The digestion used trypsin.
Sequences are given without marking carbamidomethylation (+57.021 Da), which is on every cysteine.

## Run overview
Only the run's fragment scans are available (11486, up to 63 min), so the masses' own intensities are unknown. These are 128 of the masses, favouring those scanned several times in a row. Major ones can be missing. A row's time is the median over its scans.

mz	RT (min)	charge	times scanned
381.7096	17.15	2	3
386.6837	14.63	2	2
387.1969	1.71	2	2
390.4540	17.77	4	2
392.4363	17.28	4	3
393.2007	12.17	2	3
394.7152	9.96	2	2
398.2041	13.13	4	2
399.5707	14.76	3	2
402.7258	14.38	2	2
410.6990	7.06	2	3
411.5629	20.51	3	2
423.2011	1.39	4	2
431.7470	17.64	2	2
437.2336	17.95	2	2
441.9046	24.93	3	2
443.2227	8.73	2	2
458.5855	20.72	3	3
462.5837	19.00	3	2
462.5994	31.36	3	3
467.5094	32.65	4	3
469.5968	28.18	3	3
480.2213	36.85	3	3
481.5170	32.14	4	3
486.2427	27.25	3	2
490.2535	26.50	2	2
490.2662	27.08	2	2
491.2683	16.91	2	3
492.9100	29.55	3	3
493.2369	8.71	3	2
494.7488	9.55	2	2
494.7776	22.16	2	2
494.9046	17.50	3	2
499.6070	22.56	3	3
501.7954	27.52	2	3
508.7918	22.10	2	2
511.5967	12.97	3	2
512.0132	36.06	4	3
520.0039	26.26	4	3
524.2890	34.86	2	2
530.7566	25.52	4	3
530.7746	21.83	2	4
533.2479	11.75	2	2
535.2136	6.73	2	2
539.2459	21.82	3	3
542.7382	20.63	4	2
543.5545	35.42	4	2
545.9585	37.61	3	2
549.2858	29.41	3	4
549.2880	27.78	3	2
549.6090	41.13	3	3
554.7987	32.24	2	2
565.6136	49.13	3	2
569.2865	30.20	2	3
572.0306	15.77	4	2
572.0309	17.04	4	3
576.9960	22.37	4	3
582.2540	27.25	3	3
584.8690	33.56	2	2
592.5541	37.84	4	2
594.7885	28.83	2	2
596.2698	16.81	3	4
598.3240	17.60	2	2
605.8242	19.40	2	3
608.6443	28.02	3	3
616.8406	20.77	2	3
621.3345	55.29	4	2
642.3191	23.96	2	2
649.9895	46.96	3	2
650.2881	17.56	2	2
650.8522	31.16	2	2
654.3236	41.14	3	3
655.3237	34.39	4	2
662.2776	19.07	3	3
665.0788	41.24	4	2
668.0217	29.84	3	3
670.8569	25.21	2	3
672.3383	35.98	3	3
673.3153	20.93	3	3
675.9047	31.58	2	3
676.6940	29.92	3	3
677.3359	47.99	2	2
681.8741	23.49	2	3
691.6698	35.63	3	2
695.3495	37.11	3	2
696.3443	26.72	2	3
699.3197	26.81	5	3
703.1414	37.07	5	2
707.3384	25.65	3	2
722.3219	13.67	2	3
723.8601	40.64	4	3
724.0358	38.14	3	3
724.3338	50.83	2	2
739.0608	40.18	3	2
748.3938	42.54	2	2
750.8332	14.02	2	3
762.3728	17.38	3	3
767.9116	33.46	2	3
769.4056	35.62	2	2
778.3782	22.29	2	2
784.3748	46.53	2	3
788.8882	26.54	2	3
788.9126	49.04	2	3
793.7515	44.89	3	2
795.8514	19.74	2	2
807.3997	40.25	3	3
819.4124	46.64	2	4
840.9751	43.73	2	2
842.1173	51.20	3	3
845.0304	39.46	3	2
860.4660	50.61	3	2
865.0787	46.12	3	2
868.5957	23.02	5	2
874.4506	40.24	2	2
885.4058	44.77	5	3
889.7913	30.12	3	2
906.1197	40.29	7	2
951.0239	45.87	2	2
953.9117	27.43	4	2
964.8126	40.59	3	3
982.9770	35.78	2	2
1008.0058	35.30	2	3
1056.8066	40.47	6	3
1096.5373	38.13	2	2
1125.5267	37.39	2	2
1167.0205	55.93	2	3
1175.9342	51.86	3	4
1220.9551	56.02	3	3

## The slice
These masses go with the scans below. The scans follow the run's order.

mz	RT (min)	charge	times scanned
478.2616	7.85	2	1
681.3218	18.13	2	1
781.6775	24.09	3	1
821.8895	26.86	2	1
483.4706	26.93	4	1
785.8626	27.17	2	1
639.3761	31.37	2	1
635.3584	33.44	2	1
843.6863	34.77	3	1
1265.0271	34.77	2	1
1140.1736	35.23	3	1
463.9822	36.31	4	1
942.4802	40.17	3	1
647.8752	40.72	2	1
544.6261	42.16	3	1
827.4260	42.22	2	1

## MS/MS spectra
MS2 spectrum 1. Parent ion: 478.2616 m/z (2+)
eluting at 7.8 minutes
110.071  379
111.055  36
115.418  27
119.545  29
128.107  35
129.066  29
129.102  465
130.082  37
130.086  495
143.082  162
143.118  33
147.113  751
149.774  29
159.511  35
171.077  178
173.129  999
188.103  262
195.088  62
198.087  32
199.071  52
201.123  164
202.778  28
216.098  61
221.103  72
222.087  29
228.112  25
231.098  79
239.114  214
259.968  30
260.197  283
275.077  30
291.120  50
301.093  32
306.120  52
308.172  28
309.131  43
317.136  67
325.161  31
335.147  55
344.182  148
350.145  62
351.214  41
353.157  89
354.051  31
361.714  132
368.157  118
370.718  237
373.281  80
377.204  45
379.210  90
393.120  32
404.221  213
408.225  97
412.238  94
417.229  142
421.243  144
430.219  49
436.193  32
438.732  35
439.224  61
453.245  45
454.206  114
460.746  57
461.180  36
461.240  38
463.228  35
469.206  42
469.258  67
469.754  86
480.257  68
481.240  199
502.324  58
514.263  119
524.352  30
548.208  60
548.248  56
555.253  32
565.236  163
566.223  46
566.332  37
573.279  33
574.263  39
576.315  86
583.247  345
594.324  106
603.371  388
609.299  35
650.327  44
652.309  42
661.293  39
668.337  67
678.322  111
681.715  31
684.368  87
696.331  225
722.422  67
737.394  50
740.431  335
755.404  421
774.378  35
Suggested sequence: [-17.0265]-QGREELIK - 60%
What each peak is: y1-H2O (129.102), y1-NH3 (130.086), y1 (147.113), y2 (260.197), b3 (325.161), y3 (373.281), b4-H2O (436.193), b4 (454.206), p-H2O 2+ (469.258), p-NH3 2+ (469.754), y4 (502.324), a5 (555.253), b5-H2O (565.236), b5-NH3 (566.223), b5 (583.247), a6 (668.337), b6-H2O (678.322), b6 (696.331)

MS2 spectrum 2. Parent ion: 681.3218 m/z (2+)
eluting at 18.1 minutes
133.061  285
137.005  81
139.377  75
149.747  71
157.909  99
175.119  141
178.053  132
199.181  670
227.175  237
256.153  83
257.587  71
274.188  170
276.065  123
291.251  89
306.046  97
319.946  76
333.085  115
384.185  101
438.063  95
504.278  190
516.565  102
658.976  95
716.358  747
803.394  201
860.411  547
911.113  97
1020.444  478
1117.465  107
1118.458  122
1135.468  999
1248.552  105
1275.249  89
Suggested sequence: ILDCGSPDTEVR - 99%
What each peak is: y1 (175.119), a2 (199.181), b2 (227.175), y2 (274.188), int(DC) (276.065), int(DCG) (333.085), y4 (504.278), y6 (716.358), y7 (803.394), y8 (860.411), y9 (1020.444), y10-H2O (1117.465), y10 (1135.468), y11 (1248.552)

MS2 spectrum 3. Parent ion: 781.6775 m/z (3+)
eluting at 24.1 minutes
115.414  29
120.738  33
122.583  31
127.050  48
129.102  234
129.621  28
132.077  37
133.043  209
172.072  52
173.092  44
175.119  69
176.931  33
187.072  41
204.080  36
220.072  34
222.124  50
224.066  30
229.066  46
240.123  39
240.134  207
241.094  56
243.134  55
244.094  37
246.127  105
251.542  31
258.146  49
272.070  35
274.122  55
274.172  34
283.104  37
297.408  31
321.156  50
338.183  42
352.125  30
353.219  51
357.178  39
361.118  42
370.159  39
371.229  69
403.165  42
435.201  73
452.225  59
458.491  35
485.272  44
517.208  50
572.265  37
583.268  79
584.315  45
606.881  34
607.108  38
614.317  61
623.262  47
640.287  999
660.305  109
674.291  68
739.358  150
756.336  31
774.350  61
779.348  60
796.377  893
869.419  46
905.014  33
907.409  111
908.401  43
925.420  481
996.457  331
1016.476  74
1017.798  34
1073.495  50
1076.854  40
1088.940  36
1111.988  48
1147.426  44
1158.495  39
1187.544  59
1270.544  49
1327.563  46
Suggested sequence: EKLNECLEGNCAEGVGMNYR - 99%
What each peak is: Imm-C(cam) (133.043), int(GN) (172.072), y1 (175.119), int(EG) (187.072), b2-H2O (240.134), int(LE) (243.134), int(NE) (244.094), int(CL-CO) (246.127), b2 (258.146), int(CL) (274.122), y2-NH3 (321.156), y2 (338.183), b3-H2O (353.219), int(LNE) (357.178), int(CAE) (361.118), b3 (371.229), int(ECL) (403.165), y3-NH3 (435.201), y3 (452.225), b4 (485.272), int(LNEC) (517.208), y4 (583.268), b5 (614.317), y5-NH3 (623.262), y5 (640.287), b11 2+ (674.291), y6 (739.358), b6-H2O (756.336), b6 (774.350), y7-NH3 (779.348), y7 (796.377), b7-H2O (869.419), y8-H2O (907.409), y8-NH3 (908.401), y8 (925.420), y9 (996.457), b8 (1016.476), b9 (1073.495), b10 (1187.544), y11 (1270.544), y12 (1327.563)

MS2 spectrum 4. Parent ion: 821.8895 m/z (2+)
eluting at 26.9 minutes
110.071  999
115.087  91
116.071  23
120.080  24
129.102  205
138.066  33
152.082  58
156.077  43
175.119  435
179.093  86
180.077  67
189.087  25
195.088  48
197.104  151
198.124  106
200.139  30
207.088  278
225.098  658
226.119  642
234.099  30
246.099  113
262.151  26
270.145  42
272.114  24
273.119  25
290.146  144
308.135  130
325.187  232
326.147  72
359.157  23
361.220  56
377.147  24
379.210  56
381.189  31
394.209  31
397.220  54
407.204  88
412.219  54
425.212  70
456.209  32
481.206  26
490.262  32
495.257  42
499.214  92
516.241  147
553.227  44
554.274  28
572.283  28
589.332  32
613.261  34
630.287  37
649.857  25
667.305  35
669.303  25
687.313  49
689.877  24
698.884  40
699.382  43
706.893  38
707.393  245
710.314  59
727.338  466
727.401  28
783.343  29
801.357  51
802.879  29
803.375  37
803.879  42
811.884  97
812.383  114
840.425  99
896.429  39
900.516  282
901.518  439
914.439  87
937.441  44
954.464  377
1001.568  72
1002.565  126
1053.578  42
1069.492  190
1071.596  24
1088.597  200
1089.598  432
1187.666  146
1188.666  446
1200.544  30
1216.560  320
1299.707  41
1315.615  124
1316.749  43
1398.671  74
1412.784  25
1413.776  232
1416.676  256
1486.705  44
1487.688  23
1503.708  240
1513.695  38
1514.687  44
Suggested sequence: unassigned
Part of the spectrum fits: HSTVFDNLPNPEDR (2+, m/z 820.89): y1 (175.119), b2 (225.098), y2 (290.146), b3 (326.147), b4 (425.212), y4 (516.241), b5 (572.283), y5 (630.287), b6 (687.313), y6 (727.338), b7 (801.357), y7 (840.425), b8 (914.439), y8 (954.464), y9 (1069.492), y10 (1216.560), y12 (1416.676), y13 (1503.708)

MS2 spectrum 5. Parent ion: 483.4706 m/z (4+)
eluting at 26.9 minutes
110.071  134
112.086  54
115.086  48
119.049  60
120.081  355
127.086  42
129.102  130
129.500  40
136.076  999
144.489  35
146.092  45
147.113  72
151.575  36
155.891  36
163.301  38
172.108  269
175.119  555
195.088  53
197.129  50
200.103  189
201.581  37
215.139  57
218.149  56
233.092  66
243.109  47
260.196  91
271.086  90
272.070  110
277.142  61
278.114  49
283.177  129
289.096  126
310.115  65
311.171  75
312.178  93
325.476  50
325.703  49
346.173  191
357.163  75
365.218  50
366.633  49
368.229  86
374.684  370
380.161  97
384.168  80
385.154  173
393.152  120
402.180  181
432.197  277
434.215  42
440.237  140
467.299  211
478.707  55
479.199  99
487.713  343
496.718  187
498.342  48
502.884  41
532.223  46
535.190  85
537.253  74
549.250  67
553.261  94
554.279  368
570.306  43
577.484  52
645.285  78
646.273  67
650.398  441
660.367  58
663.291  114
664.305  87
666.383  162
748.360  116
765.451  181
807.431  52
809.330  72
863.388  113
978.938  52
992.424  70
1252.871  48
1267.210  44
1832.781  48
Suggested sequence: QCIFNYLEN[+0.9840]GHNQHR - 99%
What each peak is: Imm-H (110.071), Imm-R-NH3 (112.086), Imm-F (120.081), Imm-Y (136.076), y1 (175.119), int(GH) (195.088), int(NQ) (243.109), b2-H2O (271.086), b2-NH3 (272.070), int(NY) (278.114), b2 (289.096), int(N[+0.9840]GH) (310.115), y2 (312.178), y5 2+ (346.173), y6 2+ (374.684), b3-H2O (384.168), b3-NH3 (385.154), b3 (402.180), y7 2+ (432.197), y3 (440.237), y8-H2O 2+ (487.713), y8 2+ (496.718), b4-NH3 (532.223), y4-NH3 (537.253), b4 (549.250), y9 2+ (553.261), y4 (554.279), b5-H2O (645.285), b5 (663.291), y6 (748.360), b6-NH3 (809.330), y7 (863.388), y8 (992.424)

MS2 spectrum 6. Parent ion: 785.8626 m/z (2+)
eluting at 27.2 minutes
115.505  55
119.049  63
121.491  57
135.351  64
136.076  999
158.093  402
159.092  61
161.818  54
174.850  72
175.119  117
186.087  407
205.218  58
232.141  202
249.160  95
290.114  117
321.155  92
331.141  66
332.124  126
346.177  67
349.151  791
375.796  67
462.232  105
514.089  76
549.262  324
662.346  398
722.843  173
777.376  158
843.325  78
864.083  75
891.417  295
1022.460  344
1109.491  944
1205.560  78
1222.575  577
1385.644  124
Suggested sequence: NAYLSMNDISTEGR - 99%
What each peak is: Imm-Y (136.076), a2 (158.093), y1 (175.119), b2 (186.087), y2 (232.141), a3 (321.155), b3-H2O (331.141), b3-NH3 (332.124), b3 (349.151), b4 (462.232), b5 (549.262), y6 (662.346), y7 (777.376), y8 (891.417), b9 (1022.460), b10 (1109.491), y11-NH3 (1205.560), y11 (1222.575), y12 (1385.644)

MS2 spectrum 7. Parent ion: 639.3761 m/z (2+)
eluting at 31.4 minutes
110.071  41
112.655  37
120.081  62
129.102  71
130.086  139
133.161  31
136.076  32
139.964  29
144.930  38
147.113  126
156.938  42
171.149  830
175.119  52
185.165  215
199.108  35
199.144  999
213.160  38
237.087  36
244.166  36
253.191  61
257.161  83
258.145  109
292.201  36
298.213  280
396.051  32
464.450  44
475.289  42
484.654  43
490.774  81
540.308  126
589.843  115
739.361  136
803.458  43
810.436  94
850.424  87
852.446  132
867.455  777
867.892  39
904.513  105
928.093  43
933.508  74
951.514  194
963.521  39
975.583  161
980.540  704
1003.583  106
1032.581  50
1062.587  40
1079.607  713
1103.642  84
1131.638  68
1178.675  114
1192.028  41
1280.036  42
Suggested sequence: VVVIGALETVQK and a sodium ion in place of a proton (+21.982 Da), position not fixed by the fragments - 90%
What each peak is: y1-H2O (129.102), y1-NH3 (130.086), y1 (147.113), a2 (171.149), int(VI-CO) (185.165), b2 (199.144), int(VI) (213.160), y2-H2O (257.161), y2-NH3 (258.145), b3 (298.213), y4 (475.289), y9 2+ (490.774), y10 2+ (540.308), y11 2+ (589.843), b8 (803.458), y7 (810.436), y8-NH3 (850.424), y8 (867.455), b9 (904.513), y9-NH3 (963.521), a10 (975.583), y9 (980.540), b10 (1003.583), y10-NH3 (1062.587), y10 (1079.607), a11 (1103.642), b11 (1131.638), y11 (1178.675)

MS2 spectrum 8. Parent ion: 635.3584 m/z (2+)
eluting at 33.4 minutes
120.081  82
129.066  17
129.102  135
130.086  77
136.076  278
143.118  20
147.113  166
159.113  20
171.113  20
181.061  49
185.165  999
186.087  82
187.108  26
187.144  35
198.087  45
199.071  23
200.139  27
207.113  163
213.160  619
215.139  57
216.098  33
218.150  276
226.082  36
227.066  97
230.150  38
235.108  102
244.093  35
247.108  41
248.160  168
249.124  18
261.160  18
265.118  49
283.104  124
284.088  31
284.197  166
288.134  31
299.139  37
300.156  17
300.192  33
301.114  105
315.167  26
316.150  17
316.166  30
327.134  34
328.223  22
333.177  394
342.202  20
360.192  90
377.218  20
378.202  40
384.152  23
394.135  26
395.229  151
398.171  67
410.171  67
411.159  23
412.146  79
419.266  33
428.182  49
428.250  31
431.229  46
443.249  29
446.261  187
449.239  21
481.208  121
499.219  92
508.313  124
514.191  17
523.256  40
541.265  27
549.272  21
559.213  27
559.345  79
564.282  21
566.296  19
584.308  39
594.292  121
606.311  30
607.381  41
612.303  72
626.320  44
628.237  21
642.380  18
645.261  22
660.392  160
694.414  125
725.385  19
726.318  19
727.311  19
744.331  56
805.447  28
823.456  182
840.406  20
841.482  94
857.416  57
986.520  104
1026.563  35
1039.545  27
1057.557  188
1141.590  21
Suggested sequence: LVAYYTLIN[+0.9840]AK - 99%
What each peak is: y1-H2O (129.102), y1-NH3 (130.086), Imm-Y (136.076), int(VA-CO) (143.118), y1 (147.113), int(VA) (171.113), a2 (185.165), int(TL-CO) (187.144), y2-H2O (200.139), int(AY-CO) (207.113), b2 (213.160), int(TL) (215.139), y2 (218.150), int(AY) (235.108), int(YT-H2O) (247.108), int(YT) (265.118), b3 (284.197), int(YY-CO) (299.139), int(IN[+0.9840]A) (300.156), y3-H2O (315.167), y3-NH3 (316.150), int(YY) (327.134), int(TLI) (328.223), y3 (333.177), int(LIN[+0.9840]) (342.202), int(YTL-H2O) (360.192), int(YTL) (378.202), int(AYY) (398.171), int(YYT-H2O) (410.171), int(YYT) (428.182), y4-H2O (428.250), int(TLIN[+0.9840]) (443.249), y4 (446.261), int(AYYT) (499.219), int(YYTL) (541.265), y5 (559.345), y6-H2O (642.380), y6 (660.392), y7-H2O (805.447), y7 (823.456), y8 (986.520), y9-H2O (1039.545), y9 (1057.557)

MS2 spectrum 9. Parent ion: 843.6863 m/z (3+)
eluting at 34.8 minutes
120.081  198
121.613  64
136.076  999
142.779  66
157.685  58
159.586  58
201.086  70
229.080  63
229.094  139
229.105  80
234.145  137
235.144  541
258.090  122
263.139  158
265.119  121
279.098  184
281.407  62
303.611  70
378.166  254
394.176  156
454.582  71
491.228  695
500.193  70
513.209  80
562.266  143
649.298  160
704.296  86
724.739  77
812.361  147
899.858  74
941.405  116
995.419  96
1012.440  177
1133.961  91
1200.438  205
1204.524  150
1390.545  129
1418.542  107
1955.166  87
Suggested sequence: VYDYYETDEFAVAEYSAPCSK + a sodium ion in place of a proton (+21.982 Da) (site open) - 90%
What each peak is: Imm-F (120.081), Imm-Y (136.076), int(AE) (201.086), y2 (234.145), a2 (235.144), int(PC) (258.090), b2 (263.139), int(YD) (279.098), b3 (378.166), y3 (394.176), y4 (491.228), y5 (562.266), y6 (649.298), b5 (704.296), y7 (812.361), y8 (941.405), y9-NH3 (995.419), y9 (1012.440), y19 2+ (1133.961), b9 (1200.438), a11 (1390.545), b11 (1418.542)

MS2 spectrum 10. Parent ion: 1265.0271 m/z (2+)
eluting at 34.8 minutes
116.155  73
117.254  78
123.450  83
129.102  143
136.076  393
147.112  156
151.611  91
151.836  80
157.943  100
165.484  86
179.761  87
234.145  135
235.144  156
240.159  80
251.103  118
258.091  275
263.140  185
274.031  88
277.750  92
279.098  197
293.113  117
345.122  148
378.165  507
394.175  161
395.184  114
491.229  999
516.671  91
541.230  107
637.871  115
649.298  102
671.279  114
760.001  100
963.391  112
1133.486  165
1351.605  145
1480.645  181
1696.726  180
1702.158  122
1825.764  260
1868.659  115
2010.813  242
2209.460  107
The same neutral mass as scan 9, at another charge and at about the same time. A modification may sit on another residue here, which would move the fragments between the two sites. Recurring here: that scan's b2, b3, y2, y3, y4 and y6.
Suggested sequence: VYDYYETDEFAVAEYSAPCSK + a sodium ion in place of a proton (+21.982 Da) (site open) - 90%
What each peak is: y1-H2O (129.102), Imm-Y (136.076), y1 (147.112), y2 (234.145), a2 (235.144), int(YS) (251.103), int(PC) (258.091), b2 (263.140), int(YD) (279.098), int(YE) (293.113), int(PCS) (345.122), b3 (378.165), y3 (394.175), y4 (491.229), b4 (541.230), y6 (649.298), y8 (963.391), y10 (1133.486), y12 (1351.605), y13 (1480.645), y15 (1696.726), y16 (1825.764)

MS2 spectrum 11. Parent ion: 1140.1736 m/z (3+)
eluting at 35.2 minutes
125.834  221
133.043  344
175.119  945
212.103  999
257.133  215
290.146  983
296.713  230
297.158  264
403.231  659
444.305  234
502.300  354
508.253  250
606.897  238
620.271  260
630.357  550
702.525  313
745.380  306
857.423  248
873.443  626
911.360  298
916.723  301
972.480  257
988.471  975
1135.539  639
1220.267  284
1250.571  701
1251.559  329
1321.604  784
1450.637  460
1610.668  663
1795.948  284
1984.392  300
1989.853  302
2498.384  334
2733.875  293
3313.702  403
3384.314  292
Suggested sequence: LVPNPAQEDSNSDGVGDICEADFDQDQVIDR - 90%
What each peak is: Imm-C(cam) (133.043), y1 (175.119), int(PN) (212.103), y2 (290.146), int(PAQ) (297.158), y3 (403.231), y4 (502.300), int(PNPAQ) (508.253), y5 (630.357), y6 (745.380), y7 (873.443), y8 (988.471), y9 (1135.539), y10 (1250.571), y11 (1321.604), y12 (1450.637), y13 (1610.668)

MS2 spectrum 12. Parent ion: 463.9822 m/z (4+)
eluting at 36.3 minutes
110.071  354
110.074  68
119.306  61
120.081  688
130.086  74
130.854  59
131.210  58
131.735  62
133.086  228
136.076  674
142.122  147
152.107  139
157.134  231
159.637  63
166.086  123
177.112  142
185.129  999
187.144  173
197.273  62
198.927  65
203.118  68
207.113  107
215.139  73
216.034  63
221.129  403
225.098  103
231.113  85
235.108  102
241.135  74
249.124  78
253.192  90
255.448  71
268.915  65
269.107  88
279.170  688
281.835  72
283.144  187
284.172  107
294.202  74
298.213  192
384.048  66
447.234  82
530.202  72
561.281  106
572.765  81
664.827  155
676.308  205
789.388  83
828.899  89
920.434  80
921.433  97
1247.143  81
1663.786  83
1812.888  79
Suggested sequence: LTFYALSHMIN[+0.9840]NYHK - 90% / LTFYALSHMINN[+0.9840]YHK - 5%
What each peak is for the first candidate: Imm-H (110.071), Imm-F (120.081), y1-NH3 (130.086), Imm-Y (136.076), a2 (187.144), b2 (215.139), y2 (284.172), y3 (447.234), int(N[+0.9840]NYH) (530.202), y4 (561.281), y9 2+ (572.765), y11 2+ (664.827), y5 (676.308), y6 (789.388), y7 (920.434)

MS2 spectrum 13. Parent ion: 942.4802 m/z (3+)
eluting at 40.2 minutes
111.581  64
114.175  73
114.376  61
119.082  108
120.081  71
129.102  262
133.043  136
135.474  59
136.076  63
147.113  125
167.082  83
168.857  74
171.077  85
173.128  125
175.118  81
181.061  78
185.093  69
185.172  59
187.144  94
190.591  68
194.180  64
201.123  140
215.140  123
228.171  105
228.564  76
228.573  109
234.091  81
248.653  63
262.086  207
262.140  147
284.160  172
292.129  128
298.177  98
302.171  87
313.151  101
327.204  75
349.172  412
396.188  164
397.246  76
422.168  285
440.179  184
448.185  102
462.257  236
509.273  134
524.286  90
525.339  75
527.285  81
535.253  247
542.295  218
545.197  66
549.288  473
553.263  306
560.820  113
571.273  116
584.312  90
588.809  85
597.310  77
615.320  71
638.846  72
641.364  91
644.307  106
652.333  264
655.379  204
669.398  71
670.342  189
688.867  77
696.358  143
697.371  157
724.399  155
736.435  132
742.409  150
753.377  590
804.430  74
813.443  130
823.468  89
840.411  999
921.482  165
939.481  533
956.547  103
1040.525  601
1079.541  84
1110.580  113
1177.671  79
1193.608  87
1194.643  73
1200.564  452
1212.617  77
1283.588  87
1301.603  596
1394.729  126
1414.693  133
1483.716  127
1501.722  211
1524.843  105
Suggested sequence: ESGPSLVKPSQTLSLTCTVSGFSLSDK - 99%
What each peak is: Imm-F (120.081), y1-H2O (129.102), Imm-C(cam) (133.043), y1 (147.113), int(PS-H2O) (167.082), int(SL-CO) (173.128), int(PS) (185.093), int(TL-CO) (187.144), int(SL) (201.123), int(TL) (215.140), int(VK) (228.171), int(TC-CO) (234.091), int(TC) (262.086), y2 (262.140), int(TLS-H2O) (284.160), int(SGF) (292.129), int(PSL) (298.177), int(TLS) (302.171), int(PSQ) (313.151), y3 (349.172), int(PSLV) (397.246), b5-H2O (440.179), int(CTVS) (448.185), y4 (462.257), int(PSLVK) (525.339), int(PSQTL) (527.285), y5 (549.288), b6-H2O (553.263), b6 (571.273), b12-H2O 2+ (597.310), b7-H2O (652.333), b7 (670.342), y6 (696.358), b14-H2O 2+ (697.371), y7 (753.377), b16-H2O 2+ (804.430), b16 2+ (813.443), y8 (840.411), y9 (939.481), y10 (1040.525), b11 (1110.580), b12-H2O (1193.608), y11 (1200.564), y12-H2O (1283.588), y12 (1301.603), b14-NH3 (1394.729), y13 (1414.693), y14-H2O (1483.716), y14 (1501.722)

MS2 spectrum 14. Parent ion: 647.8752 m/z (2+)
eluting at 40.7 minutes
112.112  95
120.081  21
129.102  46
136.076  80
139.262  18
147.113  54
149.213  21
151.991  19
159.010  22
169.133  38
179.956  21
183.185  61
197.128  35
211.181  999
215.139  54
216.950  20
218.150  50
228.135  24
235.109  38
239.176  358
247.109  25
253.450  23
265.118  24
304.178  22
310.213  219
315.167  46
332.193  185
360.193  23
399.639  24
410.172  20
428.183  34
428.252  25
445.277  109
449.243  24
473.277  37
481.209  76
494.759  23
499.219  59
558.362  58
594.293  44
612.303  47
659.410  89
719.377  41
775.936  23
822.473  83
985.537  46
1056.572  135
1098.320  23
Suggested sequence: [+26.0157]-LVAYYTLINAK - 85%
What each peak is: a1 (112.112), y1-H2O (129.102), Imm-Y (136.076), y1 (147.113), int(TL-H2O) (197.128), a2 (211.181), int(TL) (215.139), y2 (218.150), int(IN) (228.135), int(AY) (235.109), b2 (239.176), int(YT-H2O) (247.109), int(YT) (265.118), b3 (310.213), y3-NH3 (315.167), y3 (332.193), int(YYT-H2O) (410.172), int(YYT) (428.183), y4-NH3 (428.252), y4 (445.277), b4 (473.277), int(AYYT) (499.219), y5 (558.362), y6 (659.410), b6-H2O (719.377), y7 (822.473), y8 (985.537), y9 (1056.572)

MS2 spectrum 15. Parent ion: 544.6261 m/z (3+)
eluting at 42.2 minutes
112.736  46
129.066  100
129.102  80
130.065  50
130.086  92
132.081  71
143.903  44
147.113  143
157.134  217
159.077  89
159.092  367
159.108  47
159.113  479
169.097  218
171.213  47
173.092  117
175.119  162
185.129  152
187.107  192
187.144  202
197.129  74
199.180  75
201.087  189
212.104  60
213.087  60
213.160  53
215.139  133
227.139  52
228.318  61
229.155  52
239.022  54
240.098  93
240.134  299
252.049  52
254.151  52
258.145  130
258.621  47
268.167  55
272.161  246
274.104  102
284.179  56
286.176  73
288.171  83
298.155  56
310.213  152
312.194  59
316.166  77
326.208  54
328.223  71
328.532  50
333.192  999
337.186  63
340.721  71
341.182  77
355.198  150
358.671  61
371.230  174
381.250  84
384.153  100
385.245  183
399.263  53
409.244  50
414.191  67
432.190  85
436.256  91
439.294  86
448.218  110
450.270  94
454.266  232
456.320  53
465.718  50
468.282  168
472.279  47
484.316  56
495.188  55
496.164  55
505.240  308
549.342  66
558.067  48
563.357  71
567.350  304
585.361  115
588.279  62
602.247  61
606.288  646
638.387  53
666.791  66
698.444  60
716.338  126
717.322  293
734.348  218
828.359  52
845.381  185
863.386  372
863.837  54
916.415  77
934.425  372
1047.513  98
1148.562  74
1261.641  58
Suggested sequence: VSALLTLAEQTGDWK - 99%
What each peak is: y1-H2O (129.102), y1-NH3 (130.086), y1 (147.113), int(AL-CO) (157.134), int(SA) (159.077), Imm-W (159.092), a2 (159.113), b2-H2O (169.097), int(AE-CO) (173.092), int(AL) (185.129), b2 (187.107), int(LT-CO) (187.144), int(LT-H2O) (197.129), int(AE) (201.087), int(LT) (215.139), b3-H2O (240.134), int(SAL-H2O) (254.151), b3 (258.145), int(TLA-H2O) (268.167), int(SAL) (272.161), int(TGD) (274.104), int(TLA) (286.176), int(LLT-H2O) (310.213), y2-NH3 (316.166), int(LLT) (328.223), y2 (333.192), y6-H2O 2+ (358.671), b4 (371.230), int(SALL) (385.245), int(ALLT) (399.263), y3 (448.218), a5 (456.320), b5 (484.316), y4 (505.240), b6-H2O (567.350), b6 (585.361), y5-H2O (588.279), y5 (606.288), b7 (698.444), y6-H2O (716.338), y6-NH3 (717.322), y6 (734.348), y7-H2O (845.381), y7 (863.386), y8-H2O (916.415), y8 (934.425), y9 (1047.513), y10 (1148.562), y11 (1261.641)

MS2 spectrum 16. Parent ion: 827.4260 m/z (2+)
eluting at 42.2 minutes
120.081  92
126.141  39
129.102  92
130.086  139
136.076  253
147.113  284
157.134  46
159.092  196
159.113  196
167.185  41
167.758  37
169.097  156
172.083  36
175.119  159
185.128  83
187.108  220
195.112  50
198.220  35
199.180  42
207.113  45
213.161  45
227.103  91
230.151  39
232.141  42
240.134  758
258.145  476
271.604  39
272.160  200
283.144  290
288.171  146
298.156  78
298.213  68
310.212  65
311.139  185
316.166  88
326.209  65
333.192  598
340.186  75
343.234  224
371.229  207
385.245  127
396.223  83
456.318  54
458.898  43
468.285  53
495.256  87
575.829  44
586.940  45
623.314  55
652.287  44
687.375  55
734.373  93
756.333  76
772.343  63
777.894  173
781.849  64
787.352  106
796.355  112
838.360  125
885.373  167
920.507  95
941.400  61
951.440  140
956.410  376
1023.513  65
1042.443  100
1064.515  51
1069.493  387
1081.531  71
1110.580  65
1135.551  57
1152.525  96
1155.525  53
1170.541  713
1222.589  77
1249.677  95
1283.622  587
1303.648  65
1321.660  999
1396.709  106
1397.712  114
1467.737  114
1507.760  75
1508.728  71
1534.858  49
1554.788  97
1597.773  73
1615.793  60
Relative to scan 15, the neutral mass is about 21.98 Da heavier. Shared peaks include scan 15's b2, b3, b4, y1 and y2. Shifted by that mass: that scan's y6 to 756.333, y7 to 885.373, y8 to 956.410, y9 to 1069.493, y10 to 1170.541.
Suggested sequence: VSALLTLAEQTGDWK and a sodium ion in place of a proton (+21.982 Da), position not fixed by the fragments - 90%
What each peak is: y1-H2O (129.102), y1-NH3 (130.086), y1 (147.113), int(AL-CO) (157.134), Imm-W (159.092), a2 (159.113), b2-H2O (169.097), int(AL) (185.128), b2 (187.108), a3 (230.151), b3-H2O (240.134), b3 (258.145), int(SAL) (272.160), int(ALL) (298.213), y2-NH3 (316.166), y2 (333.192), a4 (343.234), b4 (371.229), int(SALL) (385.245), y13 2+ (734.373), y6 (756.333), y14 2+ (777.894), y7 (885.373), y8 (956.410), y9 (1069.493), y10-H2O (1152.525), y10 (1170.541), y11 (1283.622), b13-H2O (1303.648), b13 (1321.660), y12 (1396.709), y12 M+1 (1397.712), y13 (1467.737), y14 (1554.788)

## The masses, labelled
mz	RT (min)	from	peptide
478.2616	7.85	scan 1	[-17.0265]-QGREELIK (uncertain)
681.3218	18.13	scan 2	ILDCGSPDTEVR
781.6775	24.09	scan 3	EKLNECLEGNCAEGVGMNYR
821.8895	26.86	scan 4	unknown
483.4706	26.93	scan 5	QCIFNYLEN[+0.9840]GHNQHR
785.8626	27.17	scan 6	NAYLSMNDISTEGR
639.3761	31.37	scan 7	VVVIGALETVQK with a sodium ion in place of a proton (+21.982 Da) (unlocalised)
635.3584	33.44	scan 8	LVAYYTLIN[+0.9840]AK
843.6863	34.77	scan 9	VYDYYETDEFAVAEYSAPCSK, carrying a sodium ion in place of a proton (+21.982 Da) at an undetermined site
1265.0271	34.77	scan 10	VYDYYETDEFAVAEYSAPCSK, carrying a sodium ion in place of a proton (+21.982 Da) at an undetermined site
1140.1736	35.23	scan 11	LVPNPAQEDSNSDGVGDICEADFDQDQVIDR
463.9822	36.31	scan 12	LTFYALSHMIN[+0.9840]NYHK (site uncertain)
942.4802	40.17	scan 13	ESGPSLVKPSQTLSLTCTVSGFSLSDK
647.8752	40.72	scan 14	[+26.0157]-LVAYYTLINAK
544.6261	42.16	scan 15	VSALLTLAEQTGDWK
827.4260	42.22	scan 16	VSALLTLAEQTGDWK with a sodium ion in place of a proton (+21.982 Da) (unlocalised)